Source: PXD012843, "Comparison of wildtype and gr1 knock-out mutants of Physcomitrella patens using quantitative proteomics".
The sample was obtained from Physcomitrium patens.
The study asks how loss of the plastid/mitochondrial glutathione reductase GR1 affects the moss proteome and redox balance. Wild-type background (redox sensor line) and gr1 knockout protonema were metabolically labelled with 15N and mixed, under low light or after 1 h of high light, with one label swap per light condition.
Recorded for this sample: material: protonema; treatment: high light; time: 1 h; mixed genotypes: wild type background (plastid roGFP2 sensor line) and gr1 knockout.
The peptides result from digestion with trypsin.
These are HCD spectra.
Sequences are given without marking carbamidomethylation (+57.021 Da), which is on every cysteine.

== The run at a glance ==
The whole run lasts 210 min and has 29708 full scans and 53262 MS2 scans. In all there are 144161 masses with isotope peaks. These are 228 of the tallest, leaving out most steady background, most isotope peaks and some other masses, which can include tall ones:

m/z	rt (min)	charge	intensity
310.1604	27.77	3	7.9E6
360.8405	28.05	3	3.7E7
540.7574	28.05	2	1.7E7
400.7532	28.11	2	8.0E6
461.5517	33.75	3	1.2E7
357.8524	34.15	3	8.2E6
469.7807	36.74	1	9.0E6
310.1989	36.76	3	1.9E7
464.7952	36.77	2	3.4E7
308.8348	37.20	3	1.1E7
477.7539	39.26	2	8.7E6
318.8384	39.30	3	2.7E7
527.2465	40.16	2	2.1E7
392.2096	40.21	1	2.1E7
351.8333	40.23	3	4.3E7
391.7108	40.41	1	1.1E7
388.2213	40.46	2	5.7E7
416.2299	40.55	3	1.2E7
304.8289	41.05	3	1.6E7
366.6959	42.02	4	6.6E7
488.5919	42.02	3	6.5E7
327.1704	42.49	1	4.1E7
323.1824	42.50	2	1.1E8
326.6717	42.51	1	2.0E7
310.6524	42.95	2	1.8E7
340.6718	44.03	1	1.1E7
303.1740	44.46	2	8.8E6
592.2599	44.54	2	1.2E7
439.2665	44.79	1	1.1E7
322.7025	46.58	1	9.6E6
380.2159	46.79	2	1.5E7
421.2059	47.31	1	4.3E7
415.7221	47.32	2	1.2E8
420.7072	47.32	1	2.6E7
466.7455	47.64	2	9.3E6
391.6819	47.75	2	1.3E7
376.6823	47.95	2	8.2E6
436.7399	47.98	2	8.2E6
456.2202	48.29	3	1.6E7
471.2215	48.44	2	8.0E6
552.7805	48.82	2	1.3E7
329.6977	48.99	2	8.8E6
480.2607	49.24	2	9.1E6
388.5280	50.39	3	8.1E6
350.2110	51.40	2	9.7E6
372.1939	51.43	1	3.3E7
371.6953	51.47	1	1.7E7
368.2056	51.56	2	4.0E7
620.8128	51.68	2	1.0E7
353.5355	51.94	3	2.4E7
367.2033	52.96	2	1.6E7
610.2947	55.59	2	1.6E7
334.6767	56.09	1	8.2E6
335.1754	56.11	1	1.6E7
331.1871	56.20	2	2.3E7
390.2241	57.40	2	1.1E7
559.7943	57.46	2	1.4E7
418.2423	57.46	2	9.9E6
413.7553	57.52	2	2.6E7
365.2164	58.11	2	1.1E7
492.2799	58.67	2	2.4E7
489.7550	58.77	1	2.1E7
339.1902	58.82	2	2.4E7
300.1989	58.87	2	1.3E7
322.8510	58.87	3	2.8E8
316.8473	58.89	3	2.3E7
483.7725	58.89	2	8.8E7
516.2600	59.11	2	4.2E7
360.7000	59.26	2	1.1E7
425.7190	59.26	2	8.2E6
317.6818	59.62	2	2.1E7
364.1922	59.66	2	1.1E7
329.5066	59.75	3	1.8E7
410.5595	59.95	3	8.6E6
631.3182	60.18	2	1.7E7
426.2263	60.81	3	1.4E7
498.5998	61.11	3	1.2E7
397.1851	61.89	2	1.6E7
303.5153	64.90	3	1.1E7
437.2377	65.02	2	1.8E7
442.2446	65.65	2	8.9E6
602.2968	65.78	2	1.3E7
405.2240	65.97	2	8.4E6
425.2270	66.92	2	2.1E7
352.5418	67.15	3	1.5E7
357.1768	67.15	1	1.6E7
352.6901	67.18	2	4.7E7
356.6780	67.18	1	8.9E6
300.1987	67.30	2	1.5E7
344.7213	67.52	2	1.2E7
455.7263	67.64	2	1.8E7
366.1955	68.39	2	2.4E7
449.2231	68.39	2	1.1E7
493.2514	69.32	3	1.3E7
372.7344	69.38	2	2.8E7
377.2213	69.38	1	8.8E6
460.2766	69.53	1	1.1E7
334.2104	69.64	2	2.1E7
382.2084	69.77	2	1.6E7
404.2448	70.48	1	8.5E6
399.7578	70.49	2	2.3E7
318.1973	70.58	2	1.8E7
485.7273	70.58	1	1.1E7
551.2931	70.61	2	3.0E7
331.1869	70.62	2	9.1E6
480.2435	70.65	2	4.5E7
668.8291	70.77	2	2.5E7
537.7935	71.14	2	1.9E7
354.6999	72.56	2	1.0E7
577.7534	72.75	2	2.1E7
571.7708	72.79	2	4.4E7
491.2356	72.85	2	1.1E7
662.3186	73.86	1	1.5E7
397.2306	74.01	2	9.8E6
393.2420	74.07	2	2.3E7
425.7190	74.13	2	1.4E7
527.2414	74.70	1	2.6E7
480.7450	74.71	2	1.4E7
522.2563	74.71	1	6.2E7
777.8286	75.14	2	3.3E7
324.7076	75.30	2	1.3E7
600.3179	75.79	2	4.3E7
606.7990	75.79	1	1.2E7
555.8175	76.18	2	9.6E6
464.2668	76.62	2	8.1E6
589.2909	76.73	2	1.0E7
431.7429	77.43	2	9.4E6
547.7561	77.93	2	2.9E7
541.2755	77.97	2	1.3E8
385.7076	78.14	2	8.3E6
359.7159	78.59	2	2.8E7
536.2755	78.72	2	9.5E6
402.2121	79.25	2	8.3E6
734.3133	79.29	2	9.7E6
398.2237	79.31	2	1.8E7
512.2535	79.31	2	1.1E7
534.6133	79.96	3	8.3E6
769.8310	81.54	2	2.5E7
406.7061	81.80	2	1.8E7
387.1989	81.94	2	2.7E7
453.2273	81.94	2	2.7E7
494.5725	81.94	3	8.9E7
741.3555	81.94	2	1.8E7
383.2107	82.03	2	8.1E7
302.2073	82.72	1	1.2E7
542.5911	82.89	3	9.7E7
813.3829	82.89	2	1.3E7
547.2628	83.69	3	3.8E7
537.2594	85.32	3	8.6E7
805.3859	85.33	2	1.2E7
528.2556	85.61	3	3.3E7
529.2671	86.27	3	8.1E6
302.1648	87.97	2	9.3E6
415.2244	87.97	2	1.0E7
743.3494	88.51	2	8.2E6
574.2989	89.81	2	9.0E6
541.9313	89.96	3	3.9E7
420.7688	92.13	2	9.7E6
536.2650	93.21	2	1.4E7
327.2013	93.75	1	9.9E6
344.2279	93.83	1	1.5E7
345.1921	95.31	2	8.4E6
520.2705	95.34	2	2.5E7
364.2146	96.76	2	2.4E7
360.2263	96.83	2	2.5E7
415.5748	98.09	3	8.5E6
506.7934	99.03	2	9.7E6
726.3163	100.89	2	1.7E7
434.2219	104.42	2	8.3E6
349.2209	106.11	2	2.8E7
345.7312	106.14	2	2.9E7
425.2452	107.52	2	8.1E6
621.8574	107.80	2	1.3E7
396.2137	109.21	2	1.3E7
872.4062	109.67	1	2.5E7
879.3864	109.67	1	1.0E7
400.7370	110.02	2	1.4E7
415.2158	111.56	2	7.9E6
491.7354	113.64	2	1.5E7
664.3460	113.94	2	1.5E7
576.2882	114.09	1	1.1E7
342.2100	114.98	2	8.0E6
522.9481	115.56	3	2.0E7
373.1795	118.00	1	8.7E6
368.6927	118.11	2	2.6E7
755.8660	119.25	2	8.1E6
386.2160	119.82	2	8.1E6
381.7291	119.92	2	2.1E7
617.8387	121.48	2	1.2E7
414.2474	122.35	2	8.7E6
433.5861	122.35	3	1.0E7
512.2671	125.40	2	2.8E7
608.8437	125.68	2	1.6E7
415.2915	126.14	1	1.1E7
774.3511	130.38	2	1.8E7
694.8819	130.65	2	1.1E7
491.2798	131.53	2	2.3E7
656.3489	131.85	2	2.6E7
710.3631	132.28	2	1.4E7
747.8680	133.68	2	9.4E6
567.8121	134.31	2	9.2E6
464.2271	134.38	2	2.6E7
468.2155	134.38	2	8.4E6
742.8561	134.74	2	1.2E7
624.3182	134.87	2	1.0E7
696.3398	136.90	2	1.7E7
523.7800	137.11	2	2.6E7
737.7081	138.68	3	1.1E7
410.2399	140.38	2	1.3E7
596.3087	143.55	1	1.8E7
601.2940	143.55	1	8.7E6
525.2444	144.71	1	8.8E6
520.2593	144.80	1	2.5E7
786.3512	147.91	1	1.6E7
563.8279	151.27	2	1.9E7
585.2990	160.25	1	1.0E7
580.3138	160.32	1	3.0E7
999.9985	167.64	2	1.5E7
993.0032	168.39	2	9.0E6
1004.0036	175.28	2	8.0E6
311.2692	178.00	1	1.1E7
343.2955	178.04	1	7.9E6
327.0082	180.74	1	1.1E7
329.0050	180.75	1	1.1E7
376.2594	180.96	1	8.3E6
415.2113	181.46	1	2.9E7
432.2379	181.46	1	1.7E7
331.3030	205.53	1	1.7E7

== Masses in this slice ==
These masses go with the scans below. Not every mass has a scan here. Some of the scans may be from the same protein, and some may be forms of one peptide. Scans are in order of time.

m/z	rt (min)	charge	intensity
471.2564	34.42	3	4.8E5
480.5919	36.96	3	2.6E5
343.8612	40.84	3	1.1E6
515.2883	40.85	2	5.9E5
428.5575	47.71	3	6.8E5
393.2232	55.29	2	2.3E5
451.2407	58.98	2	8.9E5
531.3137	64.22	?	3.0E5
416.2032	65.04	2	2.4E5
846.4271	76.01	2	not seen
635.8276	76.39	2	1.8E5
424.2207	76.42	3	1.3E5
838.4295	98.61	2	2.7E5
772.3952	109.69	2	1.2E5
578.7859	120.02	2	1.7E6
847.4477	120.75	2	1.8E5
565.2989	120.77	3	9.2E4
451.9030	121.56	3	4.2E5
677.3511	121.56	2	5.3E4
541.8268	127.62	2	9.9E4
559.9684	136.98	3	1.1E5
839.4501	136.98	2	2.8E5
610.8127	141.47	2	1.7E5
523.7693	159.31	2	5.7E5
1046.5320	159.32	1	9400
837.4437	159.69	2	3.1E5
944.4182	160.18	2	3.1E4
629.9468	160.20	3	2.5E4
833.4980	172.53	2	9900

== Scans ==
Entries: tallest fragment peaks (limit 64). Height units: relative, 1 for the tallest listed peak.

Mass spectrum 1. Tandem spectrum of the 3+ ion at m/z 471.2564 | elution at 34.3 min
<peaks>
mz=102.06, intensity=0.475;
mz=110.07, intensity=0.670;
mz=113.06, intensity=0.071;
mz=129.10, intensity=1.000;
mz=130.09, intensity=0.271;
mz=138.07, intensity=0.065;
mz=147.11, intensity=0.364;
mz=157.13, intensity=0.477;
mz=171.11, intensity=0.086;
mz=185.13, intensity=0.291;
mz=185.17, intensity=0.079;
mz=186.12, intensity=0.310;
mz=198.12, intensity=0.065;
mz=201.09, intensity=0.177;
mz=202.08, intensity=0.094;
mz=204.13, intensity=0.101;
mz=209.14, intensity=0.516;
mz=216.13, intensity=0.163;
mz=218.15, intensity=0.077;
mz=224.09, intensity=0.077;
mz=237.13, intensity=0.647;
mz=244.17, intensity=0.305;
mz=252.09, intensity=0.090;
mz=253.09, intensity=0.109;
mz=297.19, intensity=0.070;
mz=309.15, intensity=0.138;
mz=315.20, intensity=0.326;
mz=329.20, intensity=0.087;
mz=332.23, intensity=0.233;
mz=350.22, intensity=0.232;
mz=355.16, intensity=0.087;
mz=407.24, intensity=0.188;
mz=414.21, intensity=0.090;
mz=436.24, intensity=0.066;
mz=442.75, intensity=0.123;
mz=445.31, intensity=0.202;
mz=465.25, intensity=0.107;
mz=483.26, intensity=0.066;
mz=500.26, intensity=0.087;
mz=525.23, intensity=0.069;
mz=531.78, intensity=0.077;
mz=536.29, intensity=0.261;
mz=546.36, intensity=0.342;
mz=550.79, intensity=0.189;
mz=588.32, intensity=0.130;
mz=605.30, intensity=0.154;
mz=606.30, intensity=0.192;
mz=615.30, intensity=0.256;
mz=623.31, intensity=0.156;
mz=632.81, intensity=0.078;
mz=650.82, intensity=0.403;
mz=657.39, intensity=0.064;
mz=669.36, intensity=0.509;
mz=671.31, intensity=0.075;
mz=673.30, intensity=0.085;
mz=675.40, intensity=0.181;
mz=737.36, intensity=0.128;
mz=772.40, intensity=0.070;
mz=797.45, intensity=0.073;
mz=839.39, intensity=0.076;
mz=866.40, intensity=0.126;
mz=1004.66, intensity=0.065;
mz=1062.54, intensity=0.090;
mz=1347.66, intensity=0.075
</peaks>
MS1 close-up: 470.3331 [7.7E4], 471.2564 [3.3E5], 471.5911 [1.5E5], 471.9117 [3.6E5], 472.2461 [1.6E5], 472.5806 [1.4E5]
Candidate: HVIGESNETIGKK
Confidence: 0.99
Other candidates: none in contention
From: Triosephosphate isomerase (PHYPA_003771, A9RB04)
Assigned peaks:
147.11	y(1)+
332.23	y(3)+
445.31	y(4)+
546.36	y(5)+
675.40	y(6)+
1062.54	y(10)+
531.78	y(10)++
588.32	y(11)++
237.13	b(2)+
350.22	b(3)+
407.24	b(4)+
536.29	b(5)+
623.31	b(6)+
737.36	b(7)+
866.40	b(8)+
129.10	y(1)-H2O+
130.09	y(1)-NH3+
315.20	y(3)-NH3+
657.39	y(6)-H2O+
329.20	y(6)-H2O++
605.30	b(6)-H2O+
209.14	a(2)+
465.25	precursor-H2O+++
171.11	internal-IG
186.12	internal-GK
202.08	internal-SN
102.06	imm E
110.07	imm H

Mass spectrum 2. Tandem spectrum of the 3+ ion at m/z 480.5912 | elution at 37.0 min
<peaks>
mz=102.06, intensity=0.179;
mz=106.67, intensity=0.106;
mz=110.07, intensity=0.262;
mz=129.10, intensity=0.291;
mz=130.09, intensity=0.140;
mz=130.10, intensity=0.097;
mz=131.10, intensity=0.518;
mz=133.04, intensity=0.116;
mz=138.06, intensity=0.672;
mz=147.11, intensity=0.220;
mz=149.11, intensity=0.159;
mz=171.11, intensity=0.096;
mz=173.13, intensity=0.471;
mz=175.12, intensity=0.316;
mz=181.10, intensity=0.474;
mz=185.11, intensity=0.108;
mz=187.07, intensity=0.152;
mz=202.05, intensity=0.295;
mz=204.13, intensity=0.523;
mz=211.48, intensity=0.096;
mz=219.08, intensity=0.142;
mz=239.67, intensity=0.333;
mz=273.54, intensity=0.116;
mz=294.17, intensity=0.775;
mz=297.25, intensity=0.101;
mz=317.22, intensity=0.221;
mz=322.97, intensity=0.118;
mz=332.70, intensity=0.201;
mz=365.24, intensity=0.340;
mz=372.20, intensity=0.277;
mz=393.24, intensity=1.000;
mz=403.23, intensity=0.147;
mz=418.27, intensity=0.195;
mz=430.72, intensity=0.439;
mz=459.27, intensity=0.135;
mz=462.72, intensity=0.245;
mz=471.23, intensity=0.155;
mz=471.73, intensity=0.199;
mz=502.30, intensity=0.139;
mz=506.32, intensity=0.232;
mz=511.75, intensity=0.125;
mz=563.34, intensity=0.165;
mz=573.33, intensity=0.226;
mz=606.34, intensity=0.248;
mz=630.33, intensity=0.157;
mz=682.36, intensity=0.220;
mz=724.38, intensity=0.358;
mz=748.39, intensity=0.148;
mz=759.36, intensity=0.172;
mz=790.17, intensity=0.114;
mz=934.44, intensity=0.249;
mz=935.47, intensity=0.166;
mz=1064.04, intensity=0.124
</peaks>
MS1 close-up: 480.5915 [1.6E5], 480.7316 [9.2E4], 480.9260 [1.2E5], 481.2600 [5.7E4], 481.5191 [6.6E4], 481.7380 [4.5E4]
Candidate: RHVIGESNETIGK
Confidence: 0.99
Other candidates: none in contention
From: Triosephosphate isomerase (PHYPA_003771, A9RB04)
Assigned peaks:
147.11	y(1)+
204.13	y(2)+
317.22	y(3)+
418.27	y(4)+
748.39	y(7)+
934.44	y(9)+
294.17	b(2)+
393.24	b(3)+
506.32	b(4)+
563.34	b(5)+
511.75	b(9)++
129.10	y(1)-H2O+
130.09	y(1)-NH3+
365.24	a(3)+
102.06	imm E
110.07	imm H

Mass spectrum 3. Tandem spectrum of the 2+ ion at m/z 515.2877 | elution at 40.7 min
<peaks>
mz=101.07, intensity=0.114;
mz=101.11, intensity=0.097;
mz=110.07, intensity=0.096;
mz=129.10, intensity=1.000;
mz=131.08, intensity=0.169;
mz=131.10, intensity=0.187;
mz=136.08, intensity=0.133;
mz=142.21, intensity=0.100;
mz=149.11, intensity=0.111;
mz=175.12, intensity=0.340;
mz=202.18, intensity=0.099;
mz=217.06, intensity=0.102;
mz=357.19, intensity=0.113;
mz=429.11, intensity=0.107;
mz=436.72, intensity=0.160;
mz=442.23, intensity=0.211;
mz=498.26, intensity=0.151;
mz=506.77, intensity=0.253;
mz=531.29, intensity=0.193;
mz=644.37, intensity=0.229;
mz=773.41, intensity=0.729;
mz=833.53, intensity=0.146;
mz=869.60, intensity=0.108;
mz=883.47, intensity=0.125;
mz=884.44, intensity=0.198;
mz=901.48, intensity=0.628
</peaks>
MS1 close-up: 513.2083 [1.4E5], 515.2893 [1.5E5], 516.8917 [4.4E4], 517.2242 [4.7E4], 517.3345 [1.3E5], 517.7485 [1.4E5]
Candidate: KQELENLR
Confidence: 0.99
Other candidates: none in contention
From: Lipoxygenase (LOC112282145, A0A2K1LA62)
Assigned peaks:
175.12	y(1)+
531.29	y(4)+
644.37	y(5)+
773.41	y(6)+
901.48	y(7)+
883.47	y(7)-H2O+
884.44	y(7)-NH3+
442.23	y(7)-H2O++
101.11	a(1)+
506.77	precursor-NH3++
101.07	imm Q

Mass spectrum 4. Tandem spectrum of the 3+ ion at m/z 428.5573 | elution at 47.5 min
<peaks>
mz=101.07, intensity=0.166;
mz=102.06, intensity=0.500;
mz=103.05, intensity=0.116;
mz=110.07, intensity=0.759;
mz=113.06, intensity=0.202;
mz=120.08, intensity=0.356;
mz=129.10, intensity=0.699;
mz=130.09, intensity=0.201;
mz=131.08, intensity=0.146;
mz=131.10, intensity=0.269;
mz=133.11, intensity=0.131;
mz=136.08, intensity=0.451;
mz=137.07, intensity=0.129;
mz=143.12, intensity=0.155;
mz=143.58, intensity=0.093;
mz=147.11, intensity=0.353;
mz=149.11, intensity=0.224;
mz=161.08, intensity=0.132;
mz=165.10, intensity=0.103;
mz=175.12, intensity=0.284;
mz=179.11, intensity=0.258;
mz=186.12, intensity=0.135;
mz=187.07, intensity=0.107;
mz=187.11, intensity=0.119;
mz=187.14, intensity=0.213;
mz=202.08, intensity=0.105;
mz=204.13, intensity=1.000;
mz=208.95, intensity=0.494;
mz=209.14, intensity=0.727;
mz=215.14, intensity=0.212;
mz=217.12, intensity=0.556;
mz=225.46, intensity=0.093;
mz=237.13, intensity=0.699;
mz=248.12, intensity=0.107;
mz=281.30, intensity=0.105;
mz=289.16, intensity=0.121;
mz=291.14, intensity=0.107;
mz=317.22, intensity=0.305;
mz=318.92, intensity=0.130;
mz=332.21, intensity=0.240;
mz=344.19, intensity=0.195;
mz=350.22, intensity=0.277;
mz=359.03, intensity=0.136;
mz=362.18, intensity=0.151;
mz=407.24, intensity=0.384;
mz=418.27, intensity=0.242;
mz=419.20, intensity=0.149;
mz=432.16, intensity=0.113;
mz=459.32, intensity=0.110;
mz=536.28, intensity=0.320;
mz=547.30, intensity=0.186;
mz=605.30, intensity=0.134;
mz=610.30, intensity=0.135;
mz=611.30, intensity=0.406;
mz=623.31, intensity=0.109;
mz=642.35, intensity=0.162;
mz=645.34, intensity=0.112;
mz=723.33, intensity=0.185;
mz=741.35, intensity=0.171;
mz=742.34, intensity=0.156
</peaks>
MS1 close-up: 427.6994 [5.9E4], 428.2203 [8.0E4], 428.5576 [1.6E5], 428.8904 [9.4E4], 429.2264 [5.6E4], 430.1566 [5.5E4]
Compared with scan 1, this peptide measures about 128.10 Da lighter. Recurring here: scan 1's b(2)+, b(3)+, b(4)+, b(5)+, b(6)+ and y(1)+. Shifted by that mass: that scan's y(3)+ to 204.13 (y(2)+ here), y(4)+ to 317.22 (y(3)+ here), y(5)+ to 418.27 (y(4)+ here), y(6)+ to 547.30 (y(5)+ here).
Candidate: HVIGESNETIGK
Confidence: 0.99
Other candidates: none in contention
From: Triosephosphate isomerase (PHYPA_003771, A9RB04)
Assigned peaks:
147.11	y(1)+
204.13	y(2)+
317.22	y(3)+
418.27	y(4)+
547.30	y(5)+
237.13	b(2)+
350.22	b(3)+
407.24	b(4)+
536.28	b(5)+
623.31	b(6)+
129.10	y(1)-H2O+
130.09	y(1)-NH3+
186.12	y(2)-H2O+
187.11	y(2)-NH3+
332.21	b(3)-H2O+
605.30	b(6)-H2O+
209.14	a(2)+
102.06	imm E
110.07	imm H

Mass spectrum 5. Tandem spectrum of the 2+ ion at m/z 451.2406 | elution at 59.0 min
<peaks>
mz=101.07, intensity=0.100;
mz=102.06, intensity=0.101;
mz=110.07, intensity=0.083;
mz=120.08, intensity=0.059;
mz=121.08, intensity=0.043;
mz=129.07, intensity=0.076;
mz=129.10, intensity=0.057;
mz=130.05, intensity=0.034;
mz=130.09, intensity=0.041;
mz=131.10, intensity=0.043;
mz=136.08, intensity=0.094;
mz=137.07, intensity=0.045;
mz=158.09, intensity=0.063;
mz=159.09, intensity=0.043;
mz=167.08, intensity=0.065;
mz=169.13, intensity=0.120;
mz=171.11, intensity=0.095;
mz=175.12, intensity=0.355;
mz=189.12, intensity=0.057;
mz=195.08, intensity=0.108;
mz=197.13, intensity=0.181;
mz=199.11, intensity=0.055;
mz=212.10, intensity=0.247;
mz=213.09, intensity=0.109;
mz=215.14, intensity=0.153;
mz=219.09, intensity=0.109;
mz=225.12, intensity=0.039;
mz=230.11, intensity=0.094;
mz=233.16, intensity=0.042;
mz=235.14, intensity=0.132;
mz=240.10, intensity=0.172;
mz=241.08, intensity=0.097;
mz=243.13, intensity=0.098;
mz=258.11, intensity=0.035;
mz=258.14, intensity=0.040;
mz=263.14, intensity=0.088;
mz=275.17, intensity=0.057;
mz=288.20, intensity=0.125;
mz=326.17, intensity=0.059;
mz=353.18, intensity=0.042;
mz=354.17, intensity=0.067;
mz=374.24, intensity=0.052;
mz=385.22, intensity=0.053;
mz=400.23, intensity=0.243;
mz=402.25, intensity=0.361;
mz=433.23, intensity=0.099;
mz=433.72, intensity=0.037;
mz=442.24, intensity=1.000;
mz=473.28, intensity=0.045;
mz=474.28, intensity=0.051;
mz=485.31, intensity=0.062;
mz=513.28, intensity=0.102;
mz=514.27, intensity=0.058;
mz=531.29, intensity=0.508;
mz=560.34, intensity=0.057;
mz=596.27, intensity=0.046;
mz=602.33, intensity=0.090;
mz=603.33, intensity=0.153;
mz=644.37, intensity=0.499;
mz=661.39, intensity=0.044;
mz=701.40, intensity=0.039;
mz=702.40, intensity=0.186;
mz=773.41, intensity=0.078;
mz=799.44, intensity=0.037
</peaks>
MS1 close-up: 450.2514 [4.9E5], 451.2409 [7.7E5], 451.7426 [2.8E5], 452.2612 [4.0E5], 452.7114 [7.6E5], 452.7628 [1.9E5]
Relative to scan 3, the neutral mass is about 128.09 Da lighter. Recurring here: that scan's y(1)+, y(4)+, y(5)+ and y(6)+.
Candidate: QELENLR
Confidence: 0.99
Other candidates: none in contention
From: Lipoxygenase (LOC112282145, A0A2K1LA62)
Assigned peaks:
175.12	y(1)+
288.20	y(2)+
402.25	y(3)+
531.29	y(4)+
644.37	y(5)+
773.41	y(6)+
258.11	b(2)+
158.09	y(1)-NH3+
385.22	y(3)-NH3+
513.28	y(4)-H2O+
240.10	b(2)-H2O+
241.08	b(2)-NH3+
353.18	b(3)-H2O+
354.17	b(3)-NH3+
596.27	b(5)-H2O+
101.07	a(1)+
230.11	a(2)+
442.24	precursor-H2O++
215.14	internal-EL-CO
225.12	internal-EL-H2O
243.13	internal-EL
102.06	imm E

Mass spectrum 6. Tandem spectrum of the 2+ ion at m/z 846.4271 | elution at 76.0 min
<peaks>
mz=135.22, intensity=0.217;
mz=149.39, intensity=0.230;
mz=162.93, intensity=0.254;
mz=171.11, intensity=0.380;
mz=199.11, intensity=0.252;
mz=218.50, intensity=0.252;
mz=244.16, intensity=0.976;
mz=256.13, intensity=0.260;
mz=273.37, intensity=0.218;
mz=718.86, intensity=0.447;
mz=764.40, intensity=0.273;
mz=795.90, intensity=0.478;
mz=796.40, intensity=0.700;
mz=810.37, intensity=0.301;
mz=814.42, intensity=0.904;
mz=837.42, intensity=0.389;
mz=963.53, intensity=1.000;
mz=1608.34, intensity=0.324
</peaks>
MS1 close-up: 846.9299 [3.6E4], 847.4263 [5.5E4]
Candidate: TPGPGTAM[Oxidation]PQAPAGPTPK
Confidence: 0.90
Other candidates: none in contention
From: Lipoxygenase (LOC112282145, A0A2K1LA62)
Assigned peaks:
244.16	y(2)+
963.53	y(10)+
718.86	y(15)++
795.90	y(17)++
199.11	b(2)+
256.13	b(3)+
171.11	a(2)+
814.42	precursor-CH4SO++
837.42	precursor-H2O++
796.40	y(17)++ isotope

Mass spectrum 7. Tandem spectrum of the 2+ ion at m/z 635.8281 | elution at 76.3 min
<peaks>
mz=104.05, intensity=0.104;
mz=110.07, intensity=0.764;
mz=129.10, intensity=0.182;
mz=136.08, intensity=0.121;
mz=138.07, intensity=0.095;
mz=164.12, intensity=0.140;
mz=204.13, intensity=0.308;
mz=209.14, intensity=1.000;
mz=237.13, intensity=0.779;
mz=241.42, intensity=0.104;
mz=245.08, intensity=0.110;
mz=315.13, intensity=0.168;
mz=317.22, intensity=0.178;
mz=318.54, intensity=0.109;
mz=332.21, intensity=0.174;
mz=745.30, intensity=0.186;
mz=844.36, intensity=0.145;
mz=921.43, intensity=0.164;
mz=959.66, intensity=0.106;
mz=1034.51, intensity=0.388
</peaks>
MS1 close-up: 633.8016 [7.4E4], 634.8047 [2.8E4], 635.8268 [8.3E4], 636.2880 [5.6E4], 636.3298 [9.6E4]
Candidate: HVIGETDAMIGK
Confidence: 0.90
Other candidates: none in contention
From: a variant or close relative of Triosephosphate isomerase (PHYPA_003771, A9RB04)
Assigned peaks:
204.13	y(2)+
317.22	y(3)+
921.43	y(9)+
1034.51	y(10)+
237.13	b(2)+
129.10	y(1)-H2O+
332.21	b(3)-H2O+
209.14	a(2)+
104.05	imm M
110.07	imm H

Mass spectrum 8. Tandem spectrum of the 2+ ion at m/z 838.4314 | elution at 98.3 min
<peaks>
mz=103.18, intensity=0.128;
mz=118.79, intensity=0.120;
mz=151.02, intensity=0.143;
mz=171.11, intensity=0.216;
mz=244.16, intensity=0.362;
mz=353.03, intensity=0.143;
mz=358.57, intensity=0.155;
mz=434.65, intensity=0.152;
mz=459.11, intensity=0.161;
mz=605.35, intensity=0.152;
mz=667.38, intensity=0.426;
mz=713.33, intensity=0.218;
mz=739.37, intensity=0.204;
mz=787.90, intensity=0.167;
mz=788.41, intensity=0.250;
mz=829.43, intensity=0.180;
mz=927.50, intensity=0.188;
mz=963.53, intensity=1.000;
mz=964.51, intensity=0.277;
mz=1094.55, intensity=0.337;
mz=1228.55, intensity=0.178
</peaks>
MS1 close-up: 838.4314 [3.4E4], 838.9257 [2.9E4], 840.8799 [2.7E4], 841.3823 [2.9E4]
Compared with scan 6, this peptide measures about 15.99 Da lighter. Shared peaks include scan 6's y(2)+ and y(10)+. Shifted by that mass, divided by the ion's charge: scan 6's y(17)++ to 787.90.
Candidate: TPGPGTAMPQAPAGPTPK
Confidence: 0.90
Other candidates: none in contention
From: Lipoxygenase (LOC112282145, A0A2K1LA62)
Assigned peaks:
244.16	y(2)+
667.38	y(7)+
963.53	y(10)+
1094.55	y(11)+
739.37	y(16)++
787.90	y(17)++
713.33	b(8)+
171.11	a(2)+
829.43	precursor-H2O++

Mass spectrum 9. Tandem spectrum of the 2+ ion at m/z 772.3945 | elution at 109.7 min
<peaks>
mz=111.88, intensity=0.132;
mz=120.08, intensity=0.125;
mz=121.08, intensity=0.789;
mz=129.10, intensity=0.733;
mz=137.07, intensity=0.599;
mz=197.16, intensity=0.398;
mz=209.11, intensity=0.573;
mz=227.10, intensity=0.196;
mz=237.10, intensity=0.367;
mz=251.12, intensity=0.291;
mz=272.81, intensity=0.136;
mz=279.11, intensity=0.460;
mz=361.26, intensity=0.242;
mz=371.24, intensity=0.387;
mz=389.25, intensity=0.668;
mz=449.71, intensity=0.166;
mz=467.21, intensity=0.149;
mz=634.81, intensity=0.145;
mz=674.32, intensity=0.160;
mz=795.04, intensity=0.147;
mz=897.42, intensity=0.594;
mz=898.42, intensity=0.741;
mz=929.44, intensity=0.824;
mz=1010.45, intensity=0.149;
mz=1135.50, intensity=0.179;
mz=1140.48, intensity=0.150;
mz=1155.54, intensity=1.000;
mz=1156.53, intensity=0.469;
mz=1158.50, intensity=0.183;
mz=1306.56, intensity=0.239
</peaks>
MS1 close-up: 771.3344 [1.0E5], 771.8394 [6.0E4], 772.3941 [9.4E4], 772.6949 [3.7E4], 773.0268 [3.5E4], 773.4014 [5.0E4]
Candidate: KFIPEPGTPDWEK
Confidence: 0.90
Other candidates: none in contention
From: Lipoxygenase (LOC112282145, A0A2K1LA62)
Assigned peaks:
674.32	y(5)+
929.44	y(8)+
1155.54	y(10)+
389.25	b(3)+
634.81	b(11)++
129.10	y(1)-H2O+
371.24	b(3)-H2O+
361.26	a(3)+
120.08	imm F

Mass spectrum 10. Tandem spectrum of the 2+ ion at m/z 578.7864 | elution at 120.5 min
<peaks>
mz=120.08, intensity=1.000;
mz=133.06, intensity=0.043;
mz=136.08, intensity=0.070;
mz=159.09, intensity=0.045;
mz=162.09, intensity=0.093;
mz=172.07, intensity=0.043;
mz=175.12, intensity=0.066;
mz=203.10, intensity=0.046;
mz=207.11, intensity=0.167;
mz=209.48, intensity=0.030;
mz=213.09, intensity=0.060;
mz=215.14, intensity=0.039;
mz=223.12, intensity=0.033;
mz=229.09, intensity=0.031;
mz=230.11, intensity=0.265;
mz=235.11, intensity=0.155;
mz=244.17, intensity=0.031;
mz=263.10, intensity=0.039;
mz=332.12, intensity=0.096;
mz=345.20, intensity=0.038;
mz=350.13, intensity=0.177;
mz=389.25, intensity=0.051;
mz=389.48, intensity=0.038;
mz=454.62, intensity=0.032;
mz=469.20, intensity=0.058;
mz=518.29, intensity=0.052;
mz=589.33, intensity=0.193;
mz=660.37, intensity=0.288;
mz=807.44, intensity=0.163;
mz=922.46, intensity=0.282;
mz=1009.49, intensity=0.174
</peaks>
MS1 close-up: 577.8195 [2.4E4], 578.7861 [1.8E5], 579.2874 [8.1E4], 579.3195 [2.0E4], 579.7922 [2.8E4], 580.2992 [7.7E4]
Candidate: FSDFAAETLR
Confidence: 0.99
Other candidates: none in contention
From: Lipoxygenase (LOC112282145, A0A2K1LA62)
Assigned peaks:
175.12	y(1)+
389.25	y(3)+
518.29	y(4)+
589.33	y(5)+
660.37	y(6)+
807.44	y(7)+
922.46	y(8)+
1009.49	y(9)+
235.11	b(2)+
350.13	b(3)+
332.12	b(3)-H2O+
207.11	a(2)+
215.14	internal-TL
263.10	internal-DF
120.08	imm F

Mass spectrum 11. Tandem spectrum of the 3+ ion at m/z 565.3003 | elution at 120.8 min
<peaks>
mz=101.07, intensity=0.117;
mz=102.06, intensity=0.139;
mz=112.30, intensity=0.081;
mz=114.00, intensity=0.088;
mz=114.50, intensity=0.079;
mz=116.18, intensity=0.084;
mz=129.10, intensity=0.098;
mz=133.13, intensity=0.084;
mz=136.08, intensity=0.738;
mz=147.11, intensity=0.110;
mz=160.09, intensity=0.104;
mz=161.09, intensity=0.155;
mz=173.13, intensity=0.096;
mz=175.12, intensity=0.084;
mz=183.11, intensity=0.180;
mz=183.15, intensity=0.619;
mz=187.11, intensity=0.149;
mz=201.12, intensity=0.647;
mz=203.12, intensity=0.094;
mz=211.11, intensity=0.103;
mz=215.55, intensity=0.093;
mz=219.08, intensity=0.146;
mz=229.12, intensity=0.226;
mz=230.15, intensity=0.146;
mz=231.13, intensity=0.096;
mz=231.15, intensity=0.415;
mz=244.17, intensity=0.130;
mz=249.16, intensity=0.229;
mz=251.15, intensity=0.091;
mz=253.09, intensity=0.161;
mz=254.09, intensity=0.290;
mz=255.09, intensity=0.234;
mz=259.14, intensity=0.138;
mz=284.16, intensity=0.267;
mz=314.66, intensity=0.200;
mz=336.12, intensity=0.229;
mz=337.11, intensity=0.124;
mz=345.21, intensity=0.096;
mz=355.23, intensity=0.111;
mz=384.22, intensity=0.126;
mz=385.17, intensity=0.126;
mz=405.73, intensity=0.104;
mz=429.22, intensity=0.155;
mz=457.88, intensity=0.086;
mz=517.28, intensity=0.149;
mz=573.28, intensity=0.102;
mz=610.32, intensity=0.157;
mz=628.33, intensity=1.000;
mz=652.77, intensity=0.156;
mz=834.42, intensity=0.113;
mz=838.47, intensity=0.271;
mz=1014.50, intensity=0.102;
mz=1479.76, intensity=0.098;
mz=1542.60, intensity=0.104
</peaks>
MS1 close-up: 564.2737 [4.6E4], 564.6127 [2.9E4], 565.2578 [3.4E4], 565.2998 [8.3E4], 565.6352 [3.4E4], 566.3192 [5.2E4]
Candidate: EVPLAM[Oxidation]AQPIPEGTPK
Confidence: 0.90
Other candidates: none in contention
From: Lipoxygenase (LOC112282145, A0A2K1LA62)
Assigned peaks:
147.11	y(1)+
244.17	y(2)+
345.21	y(3)+
628.33	y(6)+
838.47	y(8)+
229.12	b(2)+
129.10	y(1)-H2O+
384.22	y(4)-H2O+
610.32	y(6)-H2O+
211.11	b(2)-H2O+
102.06	a(1)+
201.12	a(2)+
385.17	internal-PEGT
429.22	internal-PLAM[Oxidation]
101.07	imm Q

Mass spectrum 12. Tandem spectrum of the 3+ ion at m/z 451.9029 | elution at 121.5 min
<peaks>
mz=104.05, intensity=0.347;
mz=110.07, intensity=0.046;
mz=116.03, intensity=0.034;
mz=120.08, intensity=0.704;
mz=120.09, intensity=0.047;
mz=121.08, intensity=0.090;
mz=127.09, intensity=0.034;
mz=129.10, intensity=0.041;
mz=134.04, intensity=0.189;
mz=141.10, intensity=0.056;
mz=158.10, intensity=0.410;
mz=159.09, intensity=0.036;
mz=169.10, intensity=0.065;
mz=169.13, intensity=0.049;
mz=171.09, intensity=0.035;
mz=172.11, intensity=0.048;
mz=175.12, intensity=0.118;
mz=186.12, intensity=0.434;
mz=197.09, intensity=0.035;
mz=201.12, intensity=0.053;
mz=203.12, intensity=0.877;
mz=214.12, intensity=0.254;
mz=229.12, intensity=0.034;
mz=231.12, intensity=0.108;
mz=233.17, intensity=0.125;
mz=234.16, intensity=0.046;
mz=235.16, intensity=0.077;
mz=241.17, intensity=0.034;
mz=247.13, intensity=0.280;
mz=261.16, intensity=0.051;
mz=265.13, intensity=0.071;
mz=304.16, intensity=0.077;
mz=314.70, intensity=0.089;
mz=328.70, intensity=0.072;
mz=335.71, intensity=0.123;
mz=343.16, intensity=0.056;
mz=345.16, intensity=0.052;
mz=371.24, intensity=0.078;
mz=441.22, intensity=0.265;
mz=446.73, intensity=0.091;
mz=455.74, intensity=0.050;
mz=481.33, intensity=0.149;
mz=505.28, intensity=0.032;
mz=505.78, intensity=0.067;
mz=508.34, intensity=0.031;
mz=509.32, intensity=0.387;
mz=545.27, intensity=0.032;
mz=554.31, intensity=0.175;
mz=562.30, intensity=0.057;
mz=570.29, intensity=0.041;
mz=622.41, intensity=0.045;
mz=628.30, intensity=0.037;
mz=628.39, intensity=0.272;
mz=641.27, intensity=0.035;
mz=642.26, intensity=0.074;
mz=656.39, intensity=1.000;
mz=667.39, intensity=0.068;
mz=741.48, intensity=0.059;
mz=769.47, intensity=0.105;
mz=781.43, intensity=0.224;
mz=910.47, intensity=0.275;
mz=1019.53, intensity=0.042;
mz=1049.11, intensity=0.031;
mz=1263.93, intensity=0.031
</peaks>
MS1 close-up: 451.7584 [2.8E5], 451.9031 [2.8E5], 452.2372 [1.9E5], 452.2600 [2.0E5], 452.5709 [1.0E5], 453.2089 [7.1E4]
Candidate: MVNVENLIHER
Confidence: 0.99
Other candidates: none in contention
From: Lipoxygenase (LOC112282145, A0A2K1LA62)
Assigned peaks:
175.12	y(1)+
304.16	y(2)+
441.22	y(3)+
554.31	y(4)+
667.39	y(5)+
781.43	y(6)+
910.47	y(7)+
455.74	y(7)++
505.28	y(8)++
562.30	y(9)++
231.12	b(2)+
345.16	b(3)+
446.73	y(7)-H2O++
203.12	a(2)+
343.16	internal-NVE
104.05	imm M
110.07	imm H

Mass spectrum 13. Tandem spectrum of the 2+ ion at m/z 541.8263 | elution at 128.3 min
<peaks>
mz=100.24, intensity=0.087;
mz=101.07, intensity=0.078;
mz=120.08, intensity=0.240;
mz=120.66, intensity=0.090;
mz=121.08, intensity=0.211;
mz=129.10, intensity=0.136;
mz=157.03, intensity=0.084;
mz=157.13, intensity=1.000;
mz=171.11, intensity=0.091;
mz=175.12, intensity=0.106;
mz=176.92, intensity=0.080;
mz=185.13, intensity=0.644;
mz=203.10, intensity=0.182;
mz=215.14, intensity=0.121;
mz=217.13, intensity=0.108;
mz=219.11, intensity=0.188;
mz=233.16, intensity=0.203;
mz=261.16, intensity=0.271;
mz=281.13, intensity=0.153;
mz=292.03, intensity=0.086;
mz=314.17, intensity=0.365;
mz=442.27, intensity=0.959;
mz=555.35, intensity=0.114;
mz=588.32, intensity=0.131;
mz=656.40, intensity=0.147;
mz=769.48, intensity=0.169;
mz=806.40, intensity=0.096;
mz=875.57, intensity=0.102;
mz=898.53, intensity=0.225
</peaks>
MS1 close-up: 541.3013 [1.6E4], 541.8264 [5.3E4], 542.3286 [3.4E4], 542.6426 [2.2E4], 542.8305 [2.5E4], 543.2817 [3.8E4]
Candidate: AIELTLPPTK
Confidence: 0.99
Other candidates: none in contention
From: Lipoxygenase (LOC112282145, A0A2K1LA62)
Assigned peaks:
442.27	y(4)+
555.35	y(5)+
656.40	y(6)+
769.48	y(7)+
898.53	y(8)+
185.13	b(2)+
314.17	b(3)+
129.10	y(1)-H2O+
157.13	a(2)+
215.14	internal-LT

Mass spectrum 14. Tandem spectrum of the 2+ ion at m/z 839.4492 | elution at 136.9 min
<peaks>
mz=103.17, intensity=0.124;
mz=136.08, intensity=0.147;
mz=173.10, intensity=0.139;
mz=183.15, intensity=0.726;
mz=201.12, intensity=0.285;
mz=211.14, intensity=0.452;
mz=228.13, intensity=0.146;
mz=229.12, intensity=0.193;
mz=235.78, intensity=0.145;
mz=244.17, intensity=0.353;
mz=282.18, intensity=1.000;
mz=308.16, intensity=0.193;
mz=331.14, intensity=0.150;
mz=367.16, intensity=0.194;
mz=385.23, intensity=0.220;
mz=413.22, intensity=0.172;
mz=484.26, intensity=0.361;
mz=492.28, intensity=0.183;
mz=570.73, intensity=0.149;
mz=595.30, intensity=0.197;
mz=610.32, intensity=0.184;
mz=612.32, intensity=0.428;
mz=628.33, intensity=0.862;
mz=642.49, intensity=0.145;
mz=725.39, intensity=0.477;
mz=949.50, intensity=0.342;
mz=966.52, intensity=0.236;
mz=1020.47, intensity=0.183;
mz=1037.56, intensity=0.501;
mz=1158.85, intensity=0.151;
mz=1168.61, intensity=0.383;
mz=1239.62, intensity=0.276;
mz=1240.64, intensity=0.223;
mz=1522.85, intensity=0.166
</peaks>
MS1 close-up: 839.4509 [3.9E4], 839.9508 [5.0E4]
Relative to scan 11, this peptide measures about 16.00 Da lighter. Shared peaks include that scan's b(2)+, y(2)+ and y(6)+.
Candidate: EVPLAMAQPIPEGTPK
Confidence: 0.90
Other candidates: none in contention
From: Lipoxygenase (LOC112282145, A0A2K1LA62)
Assigned peaks:
244.17	y(2)+
628.33	y(6)+
966.52	y(9)+
1037.56	y(10)+
1168.61	y(11)+
725.39	y(14)++
229.12	b(2)+
610.32	y(6)-H2O+
949.50	y(9)-NH3+
308.16	b(3)-H2O+
492.28	b(5)-H2O+
201.12	a(2)+
183.15	internal-PL-CO
211.14	internal-PL
282.18	internal-PLA
331.14	internal-MAQ
413.22	internal-PLAM
484.26	internal-PLAMA
595.30	internal-PIPEGT
612.32	internal-PLAMAQ

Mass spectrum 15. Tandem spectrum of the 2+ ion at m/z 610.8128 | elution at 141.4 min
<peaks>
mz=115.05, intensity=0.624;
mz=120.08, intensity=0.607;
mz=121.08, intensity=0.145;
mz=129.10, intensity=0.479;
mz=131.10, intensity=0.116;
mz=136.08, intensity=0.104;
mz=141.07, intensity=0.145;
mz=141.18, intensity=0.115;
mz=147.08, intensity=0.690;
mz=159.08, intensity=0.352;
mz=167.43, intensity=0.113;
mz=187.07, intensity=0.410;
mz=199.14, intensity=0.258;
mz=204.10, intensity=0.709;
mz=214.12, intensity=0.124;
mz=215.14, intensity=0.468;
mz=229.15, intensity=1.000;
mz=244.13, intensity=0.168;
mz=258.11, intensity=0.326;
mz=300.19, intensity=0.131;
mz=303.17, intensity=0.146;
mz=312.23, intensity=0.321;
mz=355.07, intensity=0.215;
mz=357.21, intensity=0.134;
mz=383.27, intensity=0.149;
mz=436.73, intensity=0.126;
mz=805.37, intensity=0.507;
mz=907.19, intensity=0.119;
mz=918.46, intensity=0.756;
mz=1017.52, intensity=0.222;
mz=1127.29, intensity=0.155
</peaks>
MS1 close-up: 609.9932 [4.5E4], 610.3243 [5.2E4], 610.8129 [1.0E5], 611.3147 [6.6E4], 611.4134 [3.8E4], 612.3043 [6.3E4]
Candidate: KEDIDGFLVGGA
Confidence: 0.90
Other candidates: none in contention
From: Triosephosphate isomerase (PHYPA_003771, A9RB04)
Assigned peaks:
147.08	y(2)+
204.10	y(3)+
303.17	y(4)+
805.37	b(7)+
918.46	b(8)+
1017.52	b(9)+
214.12	internal-VGG
120.08	imm F

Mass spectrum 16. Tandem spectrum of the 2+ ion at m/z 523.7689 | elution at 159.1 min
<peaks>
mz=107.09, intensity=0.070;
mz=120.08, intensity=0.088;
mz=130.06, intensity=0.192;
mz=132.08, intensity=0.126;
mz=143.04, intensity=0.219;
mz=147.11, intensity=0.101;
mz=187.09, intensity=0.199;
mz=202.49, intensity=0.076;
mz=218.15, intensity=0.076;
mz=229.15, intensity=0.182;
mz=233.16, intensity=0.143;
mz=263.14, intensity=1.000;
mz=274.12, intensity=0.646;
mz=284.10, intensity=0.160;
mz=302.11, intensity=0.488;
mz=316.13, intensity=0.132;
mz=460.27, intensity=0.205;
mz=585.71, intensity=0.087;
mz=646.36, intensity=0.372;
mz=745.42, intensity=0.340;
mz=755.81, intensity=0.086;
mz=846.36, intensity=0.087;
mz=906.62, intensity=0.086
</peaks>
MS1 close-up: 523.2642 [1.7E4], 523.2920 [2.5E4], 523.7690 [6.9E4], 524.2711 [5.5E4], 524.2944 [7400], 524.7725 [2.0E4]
Candidate: DWVWELAK
Confidence: 0.99
Other candidates: none in contention
From: Lipoxygenase (LOC112282145, A0A2K1LA62)
Assigned peaks:
147.11	y(1)+
218.15	y(2)+
460.27	y(4)+
646.36	y(5)+
745.42	y(6)+
302.11	b(2)+
284.10	b(2)-H2O+
274.12	a(2)+
316.13	internal-WE

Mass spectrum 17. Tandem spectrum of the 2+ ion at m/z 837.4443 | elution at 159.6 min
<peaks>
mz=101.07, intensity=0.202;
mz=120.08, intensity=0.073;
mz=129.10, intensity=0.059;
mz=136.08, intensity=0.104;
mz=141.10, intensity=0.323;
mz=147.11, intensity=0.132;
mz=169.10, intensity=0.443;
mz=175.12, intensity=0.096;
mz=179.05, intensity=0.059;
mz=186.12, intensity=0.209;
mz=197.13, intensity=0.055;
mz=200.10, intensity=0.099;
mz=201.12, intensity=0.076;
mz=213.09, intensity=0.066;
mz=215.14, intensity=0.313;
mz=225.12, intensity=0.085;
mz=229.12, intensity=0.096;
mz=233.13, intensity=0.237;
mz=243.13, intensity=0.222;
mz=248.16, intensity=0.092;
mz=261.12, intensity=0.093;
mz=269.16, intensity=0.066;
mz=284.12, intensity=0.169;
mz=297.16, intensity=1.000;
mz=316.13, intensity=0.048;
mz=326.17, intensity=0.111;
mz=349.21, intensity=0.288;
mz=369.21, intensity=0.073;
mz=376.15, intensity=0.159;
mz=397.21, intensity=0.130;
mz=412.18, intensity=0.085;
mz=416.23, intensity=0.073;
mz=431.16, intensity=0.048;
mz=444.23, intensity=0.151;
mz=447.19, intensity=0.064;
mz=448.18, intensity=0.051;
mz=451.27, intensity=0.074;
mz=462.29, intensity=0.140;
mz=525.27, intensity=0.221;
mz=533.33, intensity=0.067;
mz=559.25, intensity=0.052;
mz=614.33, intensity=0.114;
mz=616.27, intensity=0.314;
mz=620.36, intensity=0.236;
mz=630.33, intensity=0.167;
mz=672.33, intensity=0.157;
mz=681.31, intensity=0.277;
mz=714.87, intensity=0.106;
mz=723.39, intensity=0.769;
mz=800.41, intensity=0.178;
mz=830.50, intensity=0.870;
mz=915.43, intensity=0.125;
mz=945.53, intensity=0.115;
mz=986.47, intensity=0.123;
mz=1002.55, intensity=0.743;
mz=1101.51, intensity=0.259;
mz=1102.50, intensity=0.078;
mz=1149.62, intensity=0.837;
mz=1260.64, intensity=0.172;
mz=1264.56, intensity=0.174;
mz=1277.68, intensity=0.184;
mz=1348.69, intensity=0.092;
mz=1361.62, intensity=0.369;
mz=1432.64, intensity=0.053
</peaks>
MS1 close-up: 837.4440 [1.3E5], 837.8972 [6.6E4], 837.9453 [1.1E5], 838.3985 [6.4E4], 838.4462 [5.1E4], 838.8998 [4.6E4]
Candidate: LDPAQFGDPISAITTK
Confidence: 0.99
Other candidates: none in contention
From: Lipoxygenase (LOC112282145, A0A2K1LA62)
Assigned peaks:
147.11	y(1)+
248.16	y(2)+
349.21	y(3)+
462.29	y(4)+
533.33	y(5)+
620.36	y(6)+
830.50	y(8)+
945.53	y(9)+
1002.55	y(10)+
1149.62	y(11)+
1277.68	y(12)+
1348.69	y(13)+
723.39	y(14)++
229.12	b(2)+
326.17	b(3)+
397.21	b(4)+
525.27	b(5)+
672.33	b(6)+
129.10	y(1)-H2O+
1260.64	y(12)-NH3+
630.33	y(12)-H2O++
714.87	y(14)-NH3++
201.12	a(2)+
369.21	a(4)+
141.10	internal-PA-CO
169.10	internal-PA
197.13	internal-IT-H2O
200.10	internal-AQ
213.09	internal-DP
215.14	internal-IT
284.12	internal-DPA
297.16	internal-PAQ
412.18	internal-DPAQ
444.23	internal-PAQF
448.18	internal-QFGD
616.27	internal-PAQFGD
101.07	imm Q
120.08	imm F
Probably co-isolated: ELAPYDADWYYIR/2 at m/z 837.90, with y(1)+ 175.12, b(2)+ 243.13, y(3)+ 451.27, y(4)+ 614.33, y(5)+ 800.41, y(6)+ 915.43, y(7)+ 986.47, y(9)+ 1264.56, y(10)+ 1361.62

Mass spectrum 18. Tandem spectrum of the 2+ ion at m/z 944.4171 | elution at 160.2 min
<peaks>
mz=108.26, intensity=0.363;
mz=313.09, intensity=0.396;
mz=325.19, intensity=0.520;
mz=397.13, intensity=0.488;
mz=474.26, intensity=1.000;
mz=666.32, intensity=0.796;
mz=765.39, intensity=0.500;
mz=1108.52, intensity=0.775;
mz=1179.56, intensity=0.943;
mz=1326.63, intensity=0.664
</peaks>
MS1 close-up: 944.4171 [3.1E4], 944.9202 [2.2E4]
Candidate: EDSTEFAEDVVSQEFR
Confidence: 0.90
Other candidates: none in contention
From: GrpE protein homolog (LOC112289777, A0A2K1JS32)
Assigned peaks:
666.32	y(5)+
765.39	y(6)+
1108.52	y(9)+
1179.56	y(10)+
1326.63	y(11)+

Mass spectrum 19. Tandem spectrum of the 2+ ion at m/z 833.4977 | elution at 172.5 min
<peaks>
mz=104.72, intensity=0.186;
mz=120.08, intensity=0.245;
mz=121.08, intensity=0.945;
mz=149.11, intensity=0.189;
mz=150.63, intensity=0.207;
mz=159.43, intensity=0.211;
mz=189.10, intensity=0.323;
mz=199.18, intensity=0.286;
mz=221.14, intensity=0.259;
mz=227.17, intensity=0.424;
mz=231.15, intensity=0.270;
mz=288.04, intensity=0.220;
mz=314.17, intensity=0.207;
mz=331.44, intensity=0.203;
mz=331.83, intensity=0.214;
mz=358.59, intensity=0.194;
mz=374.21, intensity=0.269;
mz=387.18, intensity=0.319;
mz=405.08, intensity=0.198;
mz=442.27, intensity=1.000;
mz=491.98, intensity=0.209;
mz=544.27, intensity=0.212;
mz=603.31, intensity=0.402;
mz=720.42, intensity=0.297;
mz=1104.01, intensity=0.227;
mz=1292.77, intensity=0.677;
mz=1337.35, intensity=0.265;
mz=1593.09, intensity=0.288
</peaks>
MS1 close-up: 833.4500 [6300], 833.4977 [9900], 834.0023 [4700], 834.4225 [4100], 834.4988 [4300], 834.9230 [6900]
Candidate: ILM[Oxidation]PLAIELTLPPTK
Confidence: 0.55
Other candidates: something unlisted - 0.45
From: Lipoxygenase (LOC112282145, A0A2K1LA62), if the peptide is right
Assigned peaks:
442.27	y(4)+
1292.77	y(12)+
720.42	y(13)++
227.17	b(2)+
374.21	b(3)+
199.18	a(2)+
314.17	internal-AIE

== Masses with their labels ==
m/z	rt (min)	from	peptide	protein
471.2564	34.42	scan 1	HVIGESNETIGKK	Triosephosphate isomerase (A9RB04)
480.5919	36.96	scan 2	RHVIGESNETIGK	Triosephosphate isomerase (A9RB04)
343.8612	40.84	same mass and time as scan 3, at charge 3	KQELENLR	Lipoxygenase (A0A2K1LA62)
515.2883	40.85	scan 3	KQELENLR	Lipoxygenase (A0A2K1LA62)
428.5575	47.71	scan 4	HVIGESNETIGK	Triosephosphate isomerase (A9RB04)
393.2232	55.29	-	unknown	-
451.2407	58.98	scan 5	QELENLR	Lipoxygenase (A0A2K1LA62)
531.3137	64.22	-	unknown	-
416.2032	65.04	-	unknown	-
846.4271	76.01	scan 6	TPGPGTAM[Oxidation]PQAPAGPTPK	Lipoxygenase (A0A2K1LA62)
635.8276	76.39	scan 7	HVIGETDAMIGK	a variant or close relative of Triosephosphate isomerase (A9RB04)
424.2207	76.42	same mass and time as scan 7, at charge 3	HVIGETDAMIGK	a variant or close relative of Triosephosphate isomerase (A9RB04)
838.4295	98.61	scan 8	TPGPGTAMPQAPAGPTPK	Lipoxygenase (A0A2K1LA62)
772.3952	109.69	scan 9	KFIPEPGTPDWEK	Lipoxygenase (A0A2K1LA62)
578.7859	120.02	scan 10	FSDFAAETLR	Lipoxygenase (A0A2K1LA62)
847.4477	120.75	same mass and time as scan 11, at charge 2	EVPLAM[Oxidation]AQPIPEGTPK	Lipoxygenase (A0A2K1LA62)
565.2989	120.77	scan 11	EVPLAM[Oxidation]AQPIPEGTPK	Lipoxygenase (A0A2K1LA62)
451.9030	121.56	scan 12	MVNVENLIHER	Lipoxygenase (A0A2K1LA62)
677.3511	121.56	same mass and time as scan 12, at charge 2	MVNVENLIHER	Lipoxygenase (A0A2K1LA62)
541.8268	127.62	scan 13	AIELTLPPTK	Lipoxygenase (A0A2K1LA62)
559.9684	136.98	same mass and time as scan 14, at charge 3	EVPLAMAQPIPEGTPK	Lipoxygenase (A0A2K1LA62)
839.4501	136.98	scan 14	EVPLAMAQPIPEGTPK	Lipoxygenase (A0A2K1LA62)
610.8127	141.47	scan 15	KEDIDGFLVGGA	Triosephosphate isomerase (A9RB04)
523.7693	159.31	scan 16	DWVWELAK	Lipoxygenase (A0A2K1LA62)
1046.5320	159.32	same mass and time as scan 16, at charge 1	DWVWELAK	Lipoxygenase (A0A2K1LA62)
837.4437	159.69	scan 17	LDPAQFGDPISAITTK	Lipoxygenase (A0A2K1LA62)
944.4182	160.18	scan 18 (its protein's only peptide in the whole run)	EDSTEFAEDVVSQEFR	GrpE protein homolog (A0A2K1JS32) (rests on one peptide)
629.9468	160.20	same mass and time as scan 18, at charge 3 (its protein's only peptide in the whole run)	EDSTEFAEDVVSQEFR	GrpE protein homolog (A0A2K1JS32) (rests on one peptide)
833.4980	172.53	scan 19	ILM[Oxidation]PLAIELTLPPTK (uncertain)	Lipoxygenase (A0A2K1LA62), if the peptide is right

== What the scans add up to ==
- Scans 1, 2, 4, 7 and 15: 5 peptides of Triosephosphate isomerase (PHYPA_003771, A9RB04) or of its close relatives.
- Scans 3, 5, 6, 8, 9, 10, 11, 12, 13, 14, 16 and 17: 10 peptides of Lipoxygenase (LOC112282145, A0A2K1LA62). These scans cover residues 4-21, 45-60, 261-268, 352-361, 487-502, 565-574, 593-600, 831-843 and 907-917 of its 956 residues. Scan 19 may belong here too.